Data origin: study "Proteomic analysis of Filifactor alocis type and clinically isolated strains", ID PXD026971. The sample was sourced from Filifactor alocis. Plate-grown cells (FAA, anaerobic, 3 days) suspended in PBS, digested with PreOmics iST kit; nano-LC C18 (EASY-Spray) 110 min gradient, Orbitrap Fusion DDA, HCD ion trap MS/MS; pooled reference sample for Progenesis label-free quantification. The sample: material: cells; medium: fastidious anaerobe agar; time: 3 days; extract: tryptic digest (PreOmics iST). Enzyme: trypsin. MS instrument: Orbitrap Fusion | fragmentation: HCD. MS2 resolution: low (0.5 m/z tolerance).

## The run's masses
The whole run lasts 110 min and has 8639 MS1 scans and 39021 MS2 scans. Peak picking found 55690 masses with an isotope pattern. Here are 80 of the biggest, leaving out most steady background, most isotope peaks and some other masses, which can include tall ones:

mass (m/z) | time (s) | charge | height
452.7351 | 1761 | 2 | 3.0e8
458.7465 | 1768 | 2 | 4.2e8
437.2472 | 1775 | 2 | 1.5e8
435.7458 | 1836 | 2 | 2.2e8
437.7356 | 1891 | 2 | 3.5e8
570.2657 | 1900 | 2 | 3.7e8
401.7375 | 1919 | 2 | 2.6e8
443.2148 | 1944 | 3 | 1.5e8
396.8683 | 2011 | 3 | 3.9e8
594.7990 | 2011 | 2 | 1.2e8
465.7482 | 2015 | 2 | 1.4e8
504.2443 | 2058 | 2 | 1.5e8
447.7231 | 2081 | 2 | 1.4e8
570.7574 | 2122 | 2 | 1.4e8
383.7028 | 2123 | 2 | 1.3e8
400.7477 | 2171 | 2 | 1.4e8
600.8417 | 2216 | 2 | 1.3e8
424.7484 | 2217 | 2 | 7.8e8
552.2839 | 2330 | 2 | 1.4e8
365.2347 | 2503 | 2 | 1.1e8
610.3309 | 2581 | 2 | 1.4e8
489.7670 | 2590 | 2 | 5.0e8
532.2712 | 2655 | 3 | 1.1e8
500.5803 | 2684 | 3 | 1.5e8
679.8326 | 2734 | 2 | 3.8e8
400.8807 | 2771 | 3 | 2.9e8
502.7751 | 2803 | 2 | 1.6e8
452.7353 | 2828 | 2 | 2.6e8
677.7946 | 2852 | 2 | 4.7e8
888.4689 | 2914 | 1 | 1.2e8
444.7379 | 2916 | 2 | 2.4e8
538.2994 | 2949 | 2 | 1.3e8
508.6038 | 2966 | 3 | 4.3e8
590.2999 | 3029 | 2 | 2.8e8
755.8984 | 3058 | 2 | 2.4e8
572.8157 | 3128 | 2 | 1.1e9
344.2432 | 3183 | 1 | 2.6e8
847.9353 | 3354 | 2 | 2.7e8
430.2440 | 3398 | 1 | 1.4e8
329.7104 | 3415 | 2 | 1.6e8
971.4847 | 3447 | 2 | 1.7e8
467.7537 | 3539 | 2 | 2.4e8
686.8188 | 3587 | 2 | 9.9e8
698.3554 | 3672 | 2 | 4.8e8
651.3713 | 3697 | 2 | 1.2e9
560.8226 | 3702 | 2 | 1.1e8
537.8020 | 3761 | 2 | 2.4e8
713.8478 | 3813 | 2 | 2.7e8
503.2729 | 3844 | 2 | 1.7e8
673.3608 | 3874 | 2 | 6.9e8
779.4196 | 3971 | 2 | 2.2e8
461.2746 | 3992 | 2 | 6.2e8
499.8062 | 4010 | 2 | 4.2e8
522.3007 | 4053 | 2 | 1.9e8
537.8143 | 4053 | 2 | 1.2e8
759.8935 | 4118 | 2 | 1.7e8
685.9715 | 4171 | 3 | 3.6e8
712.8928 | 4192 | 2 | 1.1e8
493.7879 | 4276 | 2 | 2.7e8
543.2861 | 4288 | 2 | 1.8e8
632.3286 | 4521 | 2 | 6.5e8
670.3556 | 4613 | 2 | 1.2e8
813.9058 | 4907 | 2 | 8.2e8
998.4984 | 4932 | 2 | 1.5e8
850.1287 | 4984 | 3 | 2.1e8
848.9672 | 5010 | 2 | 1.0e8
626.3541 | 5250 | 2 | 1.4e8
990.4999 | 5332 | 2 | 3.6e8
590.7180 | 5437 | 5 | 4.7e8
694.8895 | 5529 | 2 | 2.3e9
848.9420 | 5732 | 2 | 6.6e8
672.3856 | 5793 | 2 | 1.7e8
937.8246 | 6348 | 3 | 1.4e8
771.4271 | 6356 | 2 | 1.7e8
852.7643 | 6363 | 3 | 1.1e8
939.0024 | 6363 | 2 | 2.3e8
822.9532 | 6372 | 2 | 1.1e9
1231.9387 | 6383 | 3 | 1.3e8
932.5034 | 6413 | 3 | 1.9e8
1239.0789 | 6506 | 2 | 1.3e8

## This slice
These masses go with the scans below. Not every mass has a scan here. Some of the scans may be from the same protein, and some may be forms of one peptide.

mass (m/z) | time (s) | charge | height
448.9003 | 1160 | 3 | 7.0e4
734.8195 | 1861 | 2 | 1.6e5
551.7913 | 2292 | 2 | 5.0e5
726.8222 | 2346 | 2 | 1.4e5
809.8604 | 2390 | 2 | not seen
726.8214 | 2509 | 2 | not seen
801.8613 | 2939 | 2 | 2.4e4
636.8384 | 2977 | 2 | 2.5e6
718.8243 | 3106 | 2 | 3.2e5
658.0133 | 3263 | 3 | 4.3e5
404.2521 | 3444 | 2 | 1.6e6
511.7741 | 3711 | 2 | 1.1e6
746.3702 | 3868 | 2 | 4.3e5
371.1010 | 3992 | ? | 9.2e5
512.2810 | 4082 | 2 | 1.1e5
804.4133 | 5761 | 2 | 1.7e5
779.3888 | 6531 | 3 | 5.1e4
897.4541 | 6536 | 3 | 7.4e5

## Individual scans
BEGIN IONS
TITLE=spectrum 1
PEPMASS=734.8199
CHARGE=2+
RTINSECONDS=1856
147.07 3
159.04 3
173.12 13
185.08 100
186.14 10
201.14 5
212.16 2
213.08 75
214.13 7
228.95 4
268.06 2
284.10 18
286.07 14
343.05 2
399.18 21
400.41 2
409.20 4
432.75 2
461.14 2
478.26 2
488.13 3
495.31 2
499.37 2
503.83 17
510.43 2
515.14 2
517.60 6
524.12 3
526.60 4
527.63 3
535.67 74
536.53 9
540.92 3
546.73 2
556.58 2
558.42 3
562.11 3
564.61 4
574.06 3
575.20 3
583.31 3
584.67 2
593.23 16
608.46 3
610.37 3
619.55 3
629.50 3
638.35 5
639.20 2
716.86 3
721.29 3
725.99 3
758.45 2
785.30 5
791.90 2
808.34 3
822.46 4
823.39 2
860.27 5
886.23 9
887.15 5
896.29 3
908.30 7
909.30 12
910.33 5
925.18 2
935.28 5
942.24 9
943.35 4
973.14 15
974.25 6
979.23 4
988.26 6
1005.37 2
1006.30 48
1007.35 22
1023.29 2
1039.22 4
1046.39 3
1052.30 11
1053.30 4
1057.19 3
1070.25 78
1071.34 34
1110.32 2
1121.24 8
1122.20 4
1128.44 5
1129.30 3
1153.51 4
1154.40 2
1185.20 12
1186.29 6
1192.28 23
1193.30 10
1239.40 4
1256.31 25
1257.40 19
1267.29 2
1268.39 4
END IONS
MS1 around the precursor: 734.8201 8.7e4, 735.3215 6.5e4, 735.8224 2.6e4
Proposed peptide: IVADPSTM[Oxidation]NDM[Oxidation]DK (confident, 99%)
Fragment ions: 147.07 (y1), 409.20 (y3), 524.12 (y4), 886.23 (y7), 973.14 (y8), 1070.25 (y9), 535.67 (y9++), 1185.20 (y10), 593.23 (y10++), 1256.31 (y11), 213.08 (b2), 284.10 (b3), 399.18 (b4), 583.31 (b6), 1052.30 (y9-H2O), 1239.40 (y11-NH3), 185.08 (a2), 887.15 (y7 13C), 974.25 (y8 13C), 1071.34 (y9 13C), 1186.29 (y10 13C), 1257.40 (y11 13C)

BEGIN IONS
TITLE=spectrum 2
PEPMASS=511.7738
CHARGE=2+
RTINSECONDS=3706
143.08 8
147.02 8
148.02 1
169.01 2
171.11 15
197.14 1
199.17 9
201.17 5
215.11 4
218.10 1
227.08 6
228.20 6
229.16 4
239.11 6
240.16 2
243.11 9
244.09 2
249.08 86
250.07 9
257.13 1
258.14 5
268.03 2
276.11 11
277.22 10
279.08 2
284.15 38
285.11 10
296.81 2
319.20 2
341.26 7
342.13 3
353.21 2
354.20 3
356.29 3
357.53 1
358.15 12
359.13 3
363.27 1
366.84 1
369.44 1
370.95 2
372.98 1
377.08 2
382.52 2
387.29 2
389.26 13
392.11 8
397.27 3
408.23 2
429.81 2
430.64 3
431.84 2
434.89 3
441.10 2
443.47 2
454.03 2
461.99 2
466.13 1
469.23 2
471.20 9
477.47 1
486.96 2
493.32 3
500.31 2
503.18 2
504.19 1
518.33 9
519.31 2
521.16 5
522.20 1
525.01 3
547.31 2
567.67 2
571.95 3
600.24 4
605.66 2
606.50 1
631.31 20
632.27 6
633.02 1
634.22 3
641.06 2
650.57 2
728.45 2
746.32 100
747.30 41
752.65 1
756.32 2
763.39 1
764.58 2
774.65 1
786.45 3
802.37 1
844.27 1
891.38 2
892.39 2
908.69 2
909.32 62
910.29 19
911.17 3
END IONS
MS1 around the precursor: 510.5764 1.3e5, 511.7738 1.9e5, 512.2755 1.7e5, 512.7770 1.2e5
Proposed peptide: LYDLELEK (confident, 99%)
Fragment ions: 147.02 (y1), 276.11 (y2), 389.26 (y3), 518.33 (y4), 631.31 (y5), 746.32 (y6), 909.32 (y7), 392.11 (b3), 634.22 (b5), 258.14 (y2-H2O), 500.31 (y4-H2O), 891.38 (y7-H2O), 892.39 (y7-NH3), 249.08 (a2), 519.31 (y4 13C), 632.27 (y5 13C), 910.29 (y7 13C)

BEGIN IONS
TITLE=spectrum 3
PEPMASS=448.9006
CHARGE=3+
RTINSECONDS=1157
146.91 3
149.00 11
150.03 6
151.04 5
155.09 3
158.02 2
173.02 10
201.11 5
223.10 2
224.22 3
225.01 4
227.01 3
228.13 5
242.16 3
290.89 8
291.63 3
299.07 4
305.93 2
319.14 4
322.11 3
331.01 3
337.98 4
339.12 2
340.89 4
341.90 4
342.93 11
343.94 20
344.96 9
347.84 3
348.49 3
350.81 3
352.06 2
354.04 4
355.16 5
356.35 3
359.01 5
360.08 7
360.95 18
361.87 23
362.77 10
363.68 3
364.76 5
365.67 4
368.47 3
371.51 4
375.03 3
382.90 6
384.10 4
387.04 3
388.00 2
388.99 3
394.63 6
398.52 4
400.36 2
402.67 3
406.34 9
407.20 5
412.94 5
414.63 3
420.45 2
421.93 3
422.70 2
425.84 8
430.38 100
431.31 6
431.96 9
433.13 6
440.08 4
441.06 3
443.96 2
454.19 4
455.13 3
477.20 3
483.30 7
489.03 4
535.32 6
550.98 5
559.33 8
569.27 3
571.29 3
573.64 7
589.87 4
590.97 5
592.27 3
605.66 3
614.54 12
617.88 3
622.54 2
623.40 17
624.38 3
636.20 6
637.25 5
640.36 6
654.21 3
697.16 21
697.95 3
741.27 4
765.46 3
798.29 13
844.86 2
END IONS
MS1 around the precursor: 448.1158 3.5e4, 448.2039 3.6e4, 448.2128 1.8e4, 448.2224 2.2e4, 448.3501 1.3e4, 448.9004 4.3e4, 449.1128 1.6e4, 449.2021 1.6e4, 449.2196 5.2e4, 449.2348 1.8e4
Proposed peptide: VQRVPETESSGR (confident, 99%)
Fragment ions: 406.34 (y4), 535.32 (y5), 636.20 (y6), 431.96 (y8++), 623.40 (y11++), 228.13 (b2), 483.30 (b4), 614.54 (y11-H2O++)

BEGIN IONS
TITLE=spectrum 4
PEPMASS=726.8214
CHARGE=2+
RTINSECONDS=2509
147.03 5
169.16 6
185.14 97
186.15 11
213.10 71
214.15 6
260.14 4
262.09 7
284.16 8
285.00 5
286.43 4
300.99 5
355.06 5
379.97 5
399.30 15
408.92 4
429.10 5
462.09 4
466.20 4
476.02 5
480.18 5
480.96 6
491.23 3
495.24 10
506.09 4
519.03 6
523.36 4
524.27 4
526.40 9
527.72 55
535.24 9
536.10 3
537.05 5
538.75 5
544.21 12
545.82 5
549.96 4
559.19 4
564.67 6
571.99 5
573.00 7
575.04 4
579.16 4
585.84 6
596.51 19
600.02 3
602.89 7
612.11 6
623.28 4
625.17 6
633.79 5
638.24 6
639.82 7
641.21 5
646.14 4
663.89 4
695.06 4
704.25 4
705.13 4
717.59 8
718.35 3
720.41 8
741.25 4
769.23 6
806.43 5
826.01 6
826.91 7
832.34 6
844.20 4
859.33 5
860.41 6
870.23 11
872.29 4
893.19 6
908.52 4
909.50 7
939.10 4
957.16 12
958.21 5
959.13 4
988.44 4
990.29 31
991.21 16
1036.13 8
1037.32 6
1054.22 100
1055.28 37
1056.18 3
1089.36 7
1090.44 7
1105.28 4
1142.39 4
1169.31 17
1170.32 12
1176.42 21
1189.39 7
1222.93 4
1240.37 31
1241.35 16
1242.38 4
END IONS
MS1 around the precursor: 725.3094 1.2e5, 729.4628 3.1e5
Relative to scan 1, the neutral mass is about 16.00 Da lighter. The peaks in common include that scan's b2, b3, b4 and y1. Shifted by that mass, divided by the ion's charge: scan 1's y7 to 870.23, y8 to 957.16, y9 to 1054.22, y9++ to 527.72, y10 to 1169.31.
Proposed peptide: IVADPSTMNDM[Oxidation]DK (confident, 98%)
Fragment ions: 147.03 (y1), 262.09 (y2), 638.24 (y5), 769.23 (y6), 870.23 (y7), 957.16 (y8), 1054.22 (y9), 527.72 (y9++), 1169.31 (y10), 1240.37 (y11), 213.10 (b2), 284.16 (b3), 399.30 (b4), 506.09 (y4-H2O), 185.14 (a2), 717.59 (parent-H2O++), 958.21 (y8 13C), 1055.28 (y9 13C), 1170.32 (y10 13C), 1241.35 (y11 13C)

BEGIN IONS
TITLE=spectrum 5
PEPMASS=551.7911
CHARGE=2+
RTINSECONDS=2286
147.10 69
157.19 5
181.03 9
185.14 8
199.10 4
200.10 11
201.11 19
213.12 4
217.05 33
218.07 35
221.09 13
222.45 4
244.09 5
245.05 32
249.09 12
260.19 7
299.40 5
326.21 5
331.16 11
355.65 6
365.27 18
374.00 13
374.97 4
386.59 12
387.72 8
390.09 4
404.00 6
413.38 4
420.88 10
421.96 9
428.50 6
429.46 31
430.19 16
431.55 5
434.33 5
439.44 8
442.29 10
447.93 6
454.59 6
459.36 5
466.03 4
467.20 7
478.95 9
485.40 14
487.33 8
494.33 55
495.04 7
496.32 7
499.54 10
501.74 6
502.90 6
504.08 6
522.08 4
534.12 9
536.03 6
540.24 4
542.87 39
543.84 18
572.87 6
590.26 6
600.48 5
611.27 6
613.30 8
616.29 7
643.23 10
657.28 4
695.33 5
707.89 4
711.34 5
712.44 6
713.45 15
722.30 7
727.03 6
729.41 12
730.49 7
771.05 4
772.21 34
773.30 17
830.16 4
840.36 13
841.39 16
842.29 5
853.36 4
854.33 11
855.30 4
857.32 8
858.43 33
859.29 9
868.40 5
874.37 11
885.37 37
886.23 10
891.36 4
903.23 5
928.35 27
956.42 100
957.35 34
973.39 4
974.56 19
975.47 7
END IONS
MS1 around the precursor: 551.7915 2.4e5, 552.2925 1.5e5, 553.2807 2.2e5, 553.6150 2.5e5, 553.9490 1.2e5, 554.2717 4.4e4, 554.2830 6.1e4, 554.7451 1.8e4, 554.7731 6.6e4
Proposed peptide: DEELRELAK (confident, 99%)
Fragment ions: 147.10 (y1), 218.07 (y2), 331.16 (y3), 616.29 (y5), 729.41 (y6), 365.27 (y6++), 858.43 (y7), 494.33 (y8++), 245.05 (b2), 374.00 (b3), 643.23 (b5), 772.21 (b6), 386.59 (b6++), 885.37 (b7), 956.42 (b8), 200.10 (y2-H2O), 201.11 (y2-NH3), 711.34 (y6-H2O), 712.44 (y6-NH3), 841.39 (y7-NH3), 420.88 (y7-H2O++), 485.40 (y8-H2O++), 868.40 (b7-NH3), 217.05 (a2), 542.87 (parent-H2O++), 374.97 (b3 13C), 730.49 (y6 13C), 773.30 (b6 13C), 842.29 (y7-NH3 13C), 859.29 (y7 13C), 886.23 (b7 13C), 957.35 (b8 13C)

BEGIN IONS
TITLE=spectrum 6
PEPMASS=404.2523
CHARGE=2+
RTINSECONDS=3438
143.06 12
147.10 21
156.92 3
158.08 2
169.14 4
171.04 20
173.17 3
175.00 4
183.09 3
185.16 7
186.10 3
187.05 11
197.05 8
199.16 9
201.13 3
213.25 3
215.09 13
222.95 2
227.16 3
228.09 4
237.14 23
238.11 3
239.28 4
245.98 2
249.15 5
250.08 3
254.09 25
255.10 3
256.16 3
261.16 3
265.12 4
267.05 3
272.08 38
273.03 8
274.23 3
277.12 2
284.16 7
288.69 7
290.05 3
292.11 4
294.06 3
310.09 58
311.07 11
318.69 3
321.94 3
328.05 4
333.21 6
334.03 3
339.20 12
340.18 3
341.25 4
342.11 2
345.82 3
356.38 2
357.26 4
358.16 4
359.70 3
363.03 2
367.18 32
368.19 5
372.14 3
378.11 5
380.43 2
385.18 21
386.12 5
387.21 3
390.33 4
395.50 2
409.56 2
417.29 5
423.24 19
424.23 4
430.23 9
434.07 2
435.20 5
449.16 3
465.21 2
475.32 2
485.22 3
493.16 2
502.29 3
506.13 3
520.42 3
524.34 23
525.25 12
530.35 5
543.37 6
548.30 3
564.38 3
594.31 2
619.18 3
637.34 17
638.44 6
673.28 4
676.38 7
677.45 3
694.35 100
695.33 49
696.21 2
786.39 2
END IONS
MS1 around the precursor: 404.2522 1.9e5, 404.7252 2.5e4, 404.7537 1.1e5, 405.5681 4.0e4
Proposed peptide: IGLTLYK (confident, 99%)
Fragment ions: 147.10 (y1), 310.09 (y2), 423.24 (y3), 524.34 (y4), 637.34 (y5), 694.35 (y6), 171.04 (b2), 284.16 (b3), 385.18 (b4), 292.11 (y2-H2O), 676.38 (y6-H2O), 367.18 (b4-H2O), 143.06 (a2), 256.16 (a3), 368.19 (b4-H2O 13C), 386.12 (b4 13C), 424.23 (y3 13C), 638.44 (y5 13C), 677.45 (y6-H2O 13C), 695.33 (y6 13C)

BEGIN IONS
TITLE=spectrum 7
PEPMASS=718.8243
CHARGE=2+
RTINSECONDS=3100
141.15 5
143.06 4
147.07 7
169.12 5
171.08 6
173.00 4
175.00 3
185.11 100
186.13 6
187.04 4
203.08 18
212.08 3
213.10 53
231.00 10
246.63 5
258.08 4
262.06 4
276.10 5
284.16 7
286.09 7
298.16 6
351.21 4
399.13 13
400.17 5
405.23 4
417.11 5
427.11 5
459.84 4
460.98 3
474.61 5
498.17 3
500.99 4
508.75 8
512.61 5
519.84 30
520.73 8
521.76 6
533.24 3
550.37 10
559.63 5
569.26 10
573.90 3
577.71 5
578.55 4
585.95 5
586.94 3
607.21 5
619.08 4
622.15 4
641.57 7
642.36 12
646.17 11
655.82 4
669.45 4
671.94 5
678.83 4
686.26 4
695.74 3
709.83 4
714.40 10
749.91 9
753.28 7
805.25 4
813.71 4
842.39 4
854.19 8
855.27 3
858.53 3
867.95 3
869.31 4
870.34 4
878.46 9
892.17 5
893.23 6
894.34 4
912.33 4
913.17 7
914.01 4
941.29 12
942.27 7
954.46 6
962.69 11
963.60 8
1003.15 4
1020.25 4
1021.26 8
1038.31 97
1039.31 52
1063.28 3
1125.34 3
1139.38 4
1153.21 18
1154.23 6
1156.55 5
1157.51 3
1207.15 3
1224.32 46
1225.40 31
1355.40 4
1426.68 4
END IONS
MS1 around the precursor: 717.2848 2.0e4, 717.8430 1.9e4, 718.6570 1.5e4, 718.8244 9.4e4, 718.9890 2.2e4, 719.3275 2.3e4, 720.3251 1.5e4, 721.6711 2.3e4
Against scan 4, the neutral mass is about 15.99 Da lighter. The peaks in common include scan 4's b2, b3, b4, y1 and y2. Moved by the same mass: that scan's y5 to 622.15, y6 to 753.28, y7 to 854.19, y8 to 941.29, y9 to 1038.31.
Proposed peptide: IVADPSTMNDMDK (confident, 99%)
Fragment ions: 147.07 (y1), 262.06 (y2), 622.15 (y5), 753.28 (y6), 854.19 (y7), 941.29 (y8), 1038.31 (y9), 519.84 (y9++), 1153.21 (y10), 1224.32 (y11), 213.10 (b2), 284.16 (b3), 399.13 (b4), 1020.25 (y9-H2O), 1021.26 (y9-NH3), 912.33 (b9-NH3), 185.11 (a2), 400.17 (b4 13C), 855.27 (y7 13C), 942.27 (y8 13C), 1039.31 (y9 13C), 1154.23 (y10 13C), 1225.40 (y11 13C)

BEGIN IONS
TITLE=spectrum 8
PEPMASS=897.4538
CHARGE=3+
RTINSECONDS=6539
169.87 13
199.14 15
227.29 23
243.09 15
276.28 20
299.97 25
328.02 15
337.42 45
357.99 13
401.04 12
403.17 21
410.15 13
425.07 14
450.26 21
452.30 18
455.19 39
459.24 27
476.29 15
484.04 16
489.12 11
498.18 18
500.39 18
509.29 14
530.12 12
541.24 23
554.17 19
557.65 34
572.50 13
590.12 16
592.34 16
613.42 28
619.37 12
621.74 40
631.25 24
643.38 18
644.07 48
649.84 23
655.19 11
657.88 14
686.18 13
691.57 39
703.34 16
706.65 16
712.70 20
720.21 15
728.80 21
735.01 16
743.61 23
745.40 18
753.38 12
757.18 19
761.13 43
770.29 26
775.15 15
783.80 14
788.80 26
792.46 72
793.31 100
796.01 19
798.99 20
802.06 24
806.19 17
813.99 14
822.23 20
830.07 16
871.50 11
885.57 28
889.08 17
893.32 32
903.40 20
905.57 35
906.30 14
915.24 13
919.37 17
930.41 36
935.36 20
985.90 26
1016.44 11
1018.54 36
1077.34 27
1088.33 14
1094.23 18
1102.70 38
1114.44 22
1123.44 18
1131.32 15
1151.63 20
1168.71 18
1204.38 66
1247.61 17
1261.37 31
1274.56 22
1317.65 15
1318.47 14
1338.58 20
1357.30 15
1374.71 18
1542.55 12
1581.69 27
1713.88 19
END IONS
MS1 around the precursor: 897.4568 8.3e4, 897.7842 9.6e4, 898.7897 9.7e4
Proposed peptide: LENFLNGDIDEILDALITTDQAEK (confident, 99%)
Fragment ions: 276.28 (y2), 691.57 (y6), 792.46 (y7), 905.57 (y8), 1018.54 (y9), 1204.38 (y11), 1317.65 (y12), 1094.23 (y20++), 243.09 (b2), 903.40 (b8), 1016.44 (b9), 893.32 (b16++), 735.01 (b13-H2O++), 885.57 (b8-H2O or y16-H2O++), 1318.47 (y12 13C)

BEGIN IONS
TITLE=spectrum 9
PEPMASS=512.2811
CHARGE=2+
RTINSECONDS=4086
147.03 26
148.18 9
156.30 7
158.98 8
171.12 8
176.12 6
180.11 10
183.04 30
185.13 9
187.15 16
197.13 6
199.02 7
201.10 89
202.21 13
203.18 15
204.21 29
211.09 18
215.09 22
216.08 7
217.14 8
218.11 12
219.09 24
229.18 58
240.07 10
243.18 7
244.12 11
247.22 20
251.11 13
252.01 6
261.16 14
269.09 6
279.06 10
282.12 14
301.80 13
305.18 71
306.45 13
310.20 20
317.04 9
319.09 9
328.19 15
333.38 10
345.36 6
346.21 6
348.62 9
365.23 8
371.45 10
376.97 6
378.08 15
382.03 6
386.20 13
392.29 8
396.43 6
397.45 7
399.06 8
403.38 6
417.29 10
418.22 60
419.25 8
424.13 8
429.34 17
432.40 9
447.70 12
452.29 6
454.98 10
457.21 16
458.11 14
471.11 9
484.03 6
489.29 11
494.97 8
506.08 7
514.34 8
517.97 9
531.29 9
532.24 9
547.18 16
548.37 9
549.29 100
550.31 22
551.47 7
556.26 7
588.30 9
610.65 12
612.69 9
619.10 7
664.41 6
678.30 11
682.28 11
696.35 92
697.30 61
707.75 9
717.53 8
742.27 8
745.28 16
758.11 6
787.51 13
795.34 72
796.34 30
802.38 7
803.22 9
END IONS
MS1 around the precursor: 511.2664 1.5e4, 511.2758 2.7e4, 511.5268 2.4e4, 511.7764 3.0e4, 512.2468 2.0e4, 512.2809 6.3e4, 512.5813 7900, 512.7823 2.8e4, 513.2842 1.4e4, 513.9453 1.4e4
Proposed peptide: EVVFMITGK (confident, 99%)
Fragment ions: 147.03 (y1), 204.21 (y2), 305.18 (y3), 418.22 (y4), 549.29 (y5), 696.35 (y6), 795.34 (y7), 229.18 (b2), 328.19 (b3), 531.29 (y5-H2O), 532.24 (y5-NH3), 211.09 (b2-H2O), 310.20 (b3-H2O), 457.21 (b4-H2O), 588.30 (b5-H2O), 802.38 (b7-H2O), 201.10 (a2), 419.25 (y4 13C), 550.31 (y5 13C), 796.34 (y7 13C)

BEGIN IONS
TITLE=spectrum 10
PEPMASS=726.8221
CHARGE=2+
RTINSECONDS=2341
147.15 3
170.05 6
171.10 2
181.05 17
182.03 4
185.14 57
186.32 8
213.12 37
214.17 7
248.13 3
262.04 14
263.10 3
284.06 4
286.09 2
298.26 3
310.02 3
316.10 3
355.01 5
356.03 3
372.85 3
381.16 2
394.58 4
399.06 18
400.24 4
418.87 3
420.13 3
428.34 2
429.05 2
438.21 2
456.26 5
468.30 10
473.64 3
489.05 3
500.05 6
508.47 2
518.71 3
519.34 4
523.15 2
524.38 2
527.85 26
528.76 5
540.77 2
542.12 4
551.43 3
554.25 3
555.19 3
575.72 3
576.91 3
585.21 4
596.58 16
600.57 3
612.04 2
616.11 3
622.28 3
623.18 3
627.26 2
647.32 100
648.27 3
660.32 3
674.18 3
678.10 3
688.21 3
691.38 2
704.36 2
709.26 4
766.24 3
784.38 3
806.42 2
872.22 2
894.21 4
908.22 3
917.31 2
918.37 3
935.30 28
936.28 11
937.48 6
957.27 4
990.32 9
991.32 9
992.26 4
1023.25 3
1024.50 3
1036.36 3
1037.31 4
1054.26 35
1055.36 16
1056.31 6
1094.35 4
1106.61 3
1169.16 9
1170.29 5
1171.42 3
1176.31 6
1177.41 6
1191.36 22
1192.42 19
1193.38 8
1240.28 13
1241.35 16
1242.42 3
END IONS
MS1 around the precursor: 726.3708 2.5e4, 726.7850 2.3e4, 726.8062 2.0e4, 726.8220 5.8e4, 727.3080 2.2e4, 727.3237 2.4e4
Same precursor as scan 4, but 3 min earlier. A modification may sit on another residue here, which would move the fragments between the two sites. Shared peaks include scan 4's b3, b4, y2, y8, y9, y9++, y10 and y11.
Proposed peptide: IVADPSTM[Oxidation]NDMDK (probable, 90%); alternatively IVADPSTMNDM[Oxidation]DK (unlikely, 10%)
Positional isomers that this scan does not fully resolve.
Fragment ions (top candidate): 262.04 (y2), 957.27 (y8), 1054.26 (y9), 527.85 (y9++), 1169.16 (y10), 1240.28 (y11), 213.12 (b2), 284.06 (b3), 399.06 (b4), 1191.36 (b11), 1036.36 (y9-H2O), 1037.31 (y9-NH3), 381.16 (b4-H2O), 185.14 (a2), 917.31 (a9), 400.24 (b4 13C), 1055.36 (y9 13C), 1170.29 (y10 13C), 1192.42 (b11 13C)

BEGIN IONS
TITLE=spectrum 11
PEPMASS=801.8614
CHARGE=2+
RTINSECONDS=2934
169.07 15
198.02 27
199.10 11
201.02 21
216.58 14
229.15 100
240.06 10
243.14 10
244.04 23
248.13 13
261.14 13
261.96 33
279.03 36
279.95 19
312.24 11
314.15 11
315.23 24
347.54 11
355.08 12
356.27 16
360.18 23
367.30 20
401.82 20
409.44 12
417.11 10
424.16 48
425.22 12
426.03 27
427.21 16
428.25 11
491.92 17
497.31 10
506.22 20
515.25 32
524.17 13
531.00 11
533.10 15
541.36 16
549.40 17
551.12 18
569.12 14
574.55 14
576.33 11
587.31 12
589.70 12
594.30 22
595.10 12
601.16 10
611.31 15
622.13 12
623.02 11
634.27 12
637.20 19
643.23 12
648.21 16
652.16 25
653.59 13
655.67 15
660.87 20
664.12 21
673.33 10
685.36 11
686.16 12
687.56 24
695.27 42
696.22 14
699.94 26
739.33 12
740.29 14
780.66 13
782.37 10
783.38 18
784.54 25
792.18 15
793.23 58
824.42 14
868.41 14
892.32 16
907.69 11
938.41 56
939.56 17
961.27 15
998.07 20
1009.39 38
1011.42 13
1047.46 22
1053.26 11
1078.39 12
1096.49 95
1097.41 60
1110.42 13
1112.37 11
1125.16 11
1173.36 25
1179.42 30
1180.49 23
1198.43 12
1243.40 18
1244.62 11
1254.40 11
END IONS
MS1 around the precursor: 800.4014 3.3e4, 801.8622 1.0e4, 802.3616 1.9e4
Proposed peptide: VEMM[Oxidation]SANETGIGGYK (confident, 99%)
Fragment ions: 367.30 (y3), 424.16 (y4), 695.27 (y7), 824.42 (y8), 938.41 (y9), 1096.49 (y11), 1243.40 (y12), 229.15 (b2), 360.18 (b3), 1179.42 (b11), 201.02 (a2), 637.20 (a6), 576.33 (y6-H2O or b5-H2O), 594.30 (y6 or b5), 1009.39 (y10 or b9), 793.23 (parent-H2O++), 425.22 (y4 13C), 696.22 (y7 13C), 939.56 (y9 13C), 1097.41 (y11 13C), 1180.49 (b11 13C)

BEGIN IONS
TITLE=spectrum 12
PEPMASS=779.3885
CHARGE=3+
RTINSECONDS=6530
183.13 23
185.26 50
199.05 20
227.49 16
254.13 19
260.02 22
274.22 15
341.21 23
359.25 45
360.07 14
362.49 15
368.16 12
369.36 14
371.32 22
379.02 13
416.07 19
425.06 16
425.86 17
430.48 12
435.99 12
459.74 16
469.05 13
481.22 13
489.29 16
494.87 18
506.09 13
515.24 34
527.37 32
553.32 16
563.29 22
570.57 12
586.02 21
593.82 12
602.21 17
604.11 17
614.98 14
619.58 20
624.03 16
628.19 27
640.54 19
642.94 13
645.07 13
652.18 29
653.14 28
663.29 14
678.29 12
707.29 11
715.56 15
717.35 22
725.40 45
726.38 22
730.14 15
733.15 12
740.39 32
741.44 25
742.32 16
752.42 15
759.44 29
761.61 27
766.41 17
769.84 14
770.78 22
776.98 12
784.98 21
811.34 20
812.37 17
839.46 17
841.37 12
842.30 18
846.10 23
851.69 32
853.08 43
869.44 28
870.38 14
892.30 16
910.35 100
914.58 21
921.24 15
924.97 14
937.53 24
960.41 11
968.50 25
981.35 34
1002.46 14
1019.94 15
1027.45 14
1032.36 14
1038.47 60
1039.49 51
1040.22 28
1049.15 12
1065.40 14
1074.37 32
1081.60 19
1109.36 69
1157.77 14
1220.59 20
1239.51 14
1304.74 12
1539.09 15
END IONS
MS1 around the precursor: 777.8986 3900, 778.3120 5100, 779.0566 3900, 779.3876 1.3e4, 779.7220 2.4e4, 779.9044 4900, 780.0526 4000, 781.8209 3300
Proposed peptide: unidentified

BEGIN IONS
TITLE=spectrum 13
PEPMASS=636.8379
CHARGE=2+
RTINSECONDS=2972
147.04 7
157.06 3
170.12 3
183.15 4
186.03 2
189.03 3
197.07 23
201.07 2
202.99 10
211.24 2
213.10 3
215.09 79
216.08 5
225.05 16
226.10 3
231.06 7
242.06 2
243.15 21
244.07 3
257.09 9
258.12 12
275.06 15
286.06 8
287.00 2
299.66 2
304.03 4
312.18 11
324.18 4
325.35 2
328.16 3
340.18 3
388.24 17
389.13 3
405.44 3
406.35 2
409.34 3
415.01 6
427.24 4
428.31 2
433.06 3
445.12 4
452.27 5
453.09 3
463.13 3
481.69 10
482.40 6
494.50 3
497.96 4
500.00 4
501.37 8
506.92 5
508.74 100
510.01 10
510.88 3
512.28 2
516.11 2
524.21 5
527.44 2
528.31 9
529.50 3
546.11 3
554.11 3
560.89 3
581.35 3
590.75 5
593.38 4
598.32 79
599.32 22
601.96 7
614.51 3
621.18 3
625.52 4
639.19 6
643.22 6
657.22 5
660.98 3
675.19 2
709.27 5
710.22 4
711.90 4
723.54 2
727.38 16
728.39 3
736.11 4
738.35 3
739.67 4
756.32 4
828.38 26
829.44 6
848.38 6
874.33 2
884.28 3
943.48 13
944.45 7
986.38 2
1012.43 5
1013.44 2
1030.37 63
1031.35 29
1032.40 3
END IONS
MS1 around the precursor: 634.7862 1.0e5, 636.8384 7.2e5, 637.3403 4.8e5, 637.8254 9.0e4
Proposed peptide: EISDTEPIIQK (confident, 99%)
Fragment ions: 147.04 (y1), 275.06 (y2), 388.24 (y3), 501.37 (y4), 598.32 (y5), 727.38 (y6), 828.38 (y7), 943.48 (y8), 1030.37 (y9), 243.15 (b2), 445.12 (b4), 546.11 (b5), 675.19 (b6), 257.09 (y2-H2O), 258.12 (y2-NH3), 581.35 (y5-NH3), 225.05 (b2-H2O), 312.18 (b3-H2O), 528.31 (b5-H2O), 657.22 (b6-H2O), 215.09 (a2), 389.13 (y3 13C), 529.50 (b5-H2O 13C), 599.32 (y5 13C), 728.39 (y6 13C), 829.44 (y7 13C), 944.45 (y8 13C), 1031.35 (y9 13C)

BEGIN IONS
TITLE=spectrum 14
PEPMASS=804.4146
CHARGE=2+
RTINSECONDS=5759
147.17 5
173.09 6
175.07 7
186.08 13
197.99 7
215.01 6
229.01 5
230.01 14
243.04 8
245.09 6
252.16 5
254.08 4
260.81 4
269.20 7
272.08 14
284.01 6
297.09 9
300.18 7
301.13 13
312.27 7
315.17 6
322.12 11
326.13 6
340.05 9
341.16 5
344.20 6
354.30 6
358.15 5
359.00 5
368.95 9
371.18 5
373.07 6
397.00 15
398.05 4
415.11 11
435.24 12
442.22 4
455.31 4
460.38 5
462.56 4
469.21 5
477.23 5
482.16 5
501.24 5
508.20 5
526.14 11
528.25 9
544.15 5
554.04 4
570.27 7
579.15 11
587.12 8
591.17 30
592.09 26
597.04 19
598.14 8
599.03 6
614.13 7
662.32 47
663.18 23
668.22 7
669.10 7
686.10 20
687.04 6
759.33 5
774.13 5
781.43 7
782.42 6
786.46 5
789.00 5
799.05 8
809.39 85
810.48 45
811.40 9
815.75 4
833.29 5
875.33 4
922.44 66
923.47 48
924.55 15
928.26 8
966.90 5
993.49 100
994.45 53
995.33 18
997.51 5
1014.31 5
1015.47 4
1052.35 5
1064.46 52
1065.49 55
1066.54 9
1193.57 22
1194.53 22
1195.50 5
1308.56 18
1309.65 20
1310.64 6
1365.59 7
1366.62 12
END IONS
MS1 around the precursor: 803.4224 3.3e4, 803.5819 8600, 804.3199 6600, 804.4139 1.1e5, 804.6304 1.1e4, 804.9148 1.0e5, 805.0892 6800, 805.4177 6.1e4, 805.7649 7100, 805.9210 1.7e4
Proposed peptide: GGAGGDEAALFAGVLFR (confident, 99%)
Fragment ions: 175.07 (y1), 322.12 (y2), 435.24 (y3), 591.17 (y5), 662.32 (y6), 809.39 (y7), 922.44 (y8), 993.49 (y9), 1064.46 (y10), 1193.57 (y11), 1308.56 (y12), 1365.59 (y13), 186.08 (b3), 243.04 (b4), 300.18 (b5), 415.11 (b6), 544.15 (b7), 686.10 (b9), 397.00 (b6-H2O), 526.14 (b7-H2O), 597.04 (b8-H2O), 668.22 (b9-H2O), 928.26 (b11-H2O), 215.01 (a4), 272.08 (a5), 587.12 (a8), 598.14 (b8-H2O 13C), 663.18 (y6 13C), 687.04 (b9 13C), 810.48 (y7 13C), 923.47 (y8 13C), 994.45 (y9 13C)

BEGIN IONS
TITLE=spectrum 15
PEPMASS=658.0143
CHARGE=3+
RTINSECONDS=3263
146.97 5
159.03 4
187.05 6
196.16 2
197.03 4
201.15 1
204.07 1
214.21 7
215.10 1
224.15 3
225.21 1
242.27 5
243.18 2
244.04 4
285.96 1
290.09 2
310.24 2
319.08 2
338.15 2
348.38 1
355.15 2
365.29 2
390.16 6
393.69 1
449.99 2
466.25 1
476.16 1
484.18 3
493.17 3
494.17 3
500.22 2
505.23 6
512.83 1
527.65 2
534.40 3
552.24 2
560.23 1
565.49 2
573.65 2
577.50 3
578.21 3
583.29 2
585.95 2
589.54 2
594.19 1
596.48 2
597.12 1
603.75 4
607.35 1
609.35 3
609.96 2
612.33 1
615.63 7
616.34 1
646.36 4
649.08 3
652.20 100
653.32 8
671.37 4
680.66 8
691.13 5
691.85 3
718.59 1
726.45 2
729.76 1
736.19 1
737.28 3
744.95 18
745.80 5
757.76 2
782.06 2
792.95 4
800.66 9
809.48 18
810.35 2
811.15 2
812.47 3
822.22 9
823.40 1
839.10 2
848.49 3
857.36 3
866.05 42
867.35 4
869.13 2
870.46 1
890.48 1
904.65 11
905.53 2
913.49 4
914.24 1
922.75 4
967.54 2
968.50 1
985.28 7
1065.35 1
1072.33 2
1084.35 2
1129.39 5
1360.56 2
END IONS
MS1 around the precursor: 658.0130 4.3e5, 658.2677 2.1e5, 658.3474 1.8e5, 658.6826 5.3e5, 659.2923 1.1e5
Proposed peptide: QILEEEKDEELRELAK (confident, 99%)
Fragment ions: 146.97 (y1), 365.29 (y6++), 680.66 (y11++), 744.95 (y12++), 809.48 (y13++), 866.05 (y14++), 484.18 (b4), 985.28 (b8), 493.17 (b8++), 338.15 (b3-NH3), 904.65 (b15-H2O++), 800.66 (y13-H2O++ or y13-NH3++), 652.20 (parent-H2O+++)

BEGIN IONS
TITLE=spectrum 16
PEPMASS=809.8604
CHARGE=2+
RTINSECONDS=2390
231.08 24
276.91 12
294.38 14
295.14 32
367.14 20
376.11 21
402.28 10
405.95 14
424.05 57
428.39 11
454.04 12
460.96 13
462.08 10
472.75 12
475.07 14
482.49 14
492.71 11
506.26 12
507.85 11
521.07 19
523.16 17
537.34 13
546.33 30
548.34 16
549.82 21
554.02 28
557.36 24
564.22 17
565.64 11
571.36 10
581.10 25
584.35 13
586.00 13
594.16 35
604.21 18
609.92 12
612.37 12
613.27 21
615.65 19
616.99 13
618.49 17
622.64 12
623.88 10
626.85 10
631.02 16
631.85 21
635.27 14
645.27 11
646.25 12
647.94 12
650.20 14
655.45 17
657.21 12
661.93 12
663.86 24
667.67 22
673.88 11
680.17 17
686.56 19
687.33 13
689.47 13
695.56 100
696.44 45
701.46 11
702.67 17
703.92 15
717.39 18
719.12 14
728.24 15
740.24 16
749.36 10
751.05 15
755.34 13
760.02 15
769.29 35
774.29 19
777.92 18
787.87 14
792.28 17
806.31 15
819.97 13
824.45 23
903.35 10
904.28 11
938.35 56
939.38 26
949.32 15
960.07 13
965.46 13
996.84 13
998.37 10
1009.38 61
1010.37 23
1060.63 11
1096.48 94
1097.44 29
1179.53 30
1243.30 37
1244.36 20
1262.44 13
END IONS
Against scan 11, the neutral mass is about 16.00 Da heavier. Recurring here: that scan's y3, y4, y8, y9, y11 and y12. Shifted by that mass: that scan's b3 to 376.11.
Proposed peptide: VEM[Oxidation]M[Oxidation]SANETGIGGYK (confident, 99%)
Fragment ions: 367.14 (y3), 424.05 (y4), 537.34 (y5), 594.16 (y6), 824.45 (y8), 938.35 (y9), 1009.38 (y10), 1096.48 (y11), 1243.30 (y12), 376.11 (b3), 523.16 (b4), 695.56 (y7 or y13++), 939.38 (y9 13C), 1010.37 (y10 13C), 1097.44 (y11 13C), 1244.36 (y12 13C)

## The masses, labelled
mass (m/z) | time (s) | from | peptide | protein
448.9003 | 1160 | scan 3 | VQRVPETESSGR | prfA
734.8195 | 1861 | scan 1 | IVADPSTM[Oxidation]NDM[Oxidation]DK | prfA
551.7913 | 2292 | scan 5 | DEELRELAK | prfA
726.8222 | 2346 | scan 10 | IVADPSTM[Oxidation]NDMDK (site uncertain) | prfA
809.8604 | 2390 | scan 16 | VEM[Oxidation]M[Oxidation]SANETGIGGYK | prfA
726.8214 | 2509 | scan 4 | IVADPSTMNDM[Oxidation]DK | prfA
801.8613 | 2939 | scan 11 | VEMM[Oxidation]SANETGIGGYK | prfA
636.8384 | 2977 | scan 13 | EISDTEPIIQK | prfA
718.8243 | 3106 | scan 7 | IVADPSTMNDMDK | prfA
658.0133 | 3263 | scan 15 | QILEEEKDEELRELAK | prfA
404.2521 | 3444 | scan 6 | IGLTLYK | prfA
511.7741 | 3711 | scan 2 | LYDLELEK | prfA
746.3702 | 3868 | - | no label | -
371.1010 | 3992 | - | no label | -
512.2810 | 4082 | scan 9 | EVVFMITGK | prfA
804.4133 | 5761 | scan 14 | GGAGGDEAALFAGVLFR | prfA
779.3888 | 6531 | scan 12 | no label | -
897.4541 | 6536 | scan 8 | LENFLNGDIDEILDALITTDQAEK | prfA

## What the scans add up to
- Scans 1, 2, 3, 4, 5, 6, 7, 8, 9, 10, 11, 13, 14, 15 and 16: 11 peptides of Peptide chain release factor 1 (prfA, D6GS80). These scans cover residues 18-30, 37-47, 63-78, 116-132, 145-168, 183-194, 276-283 and 320-350 of its 354 residues.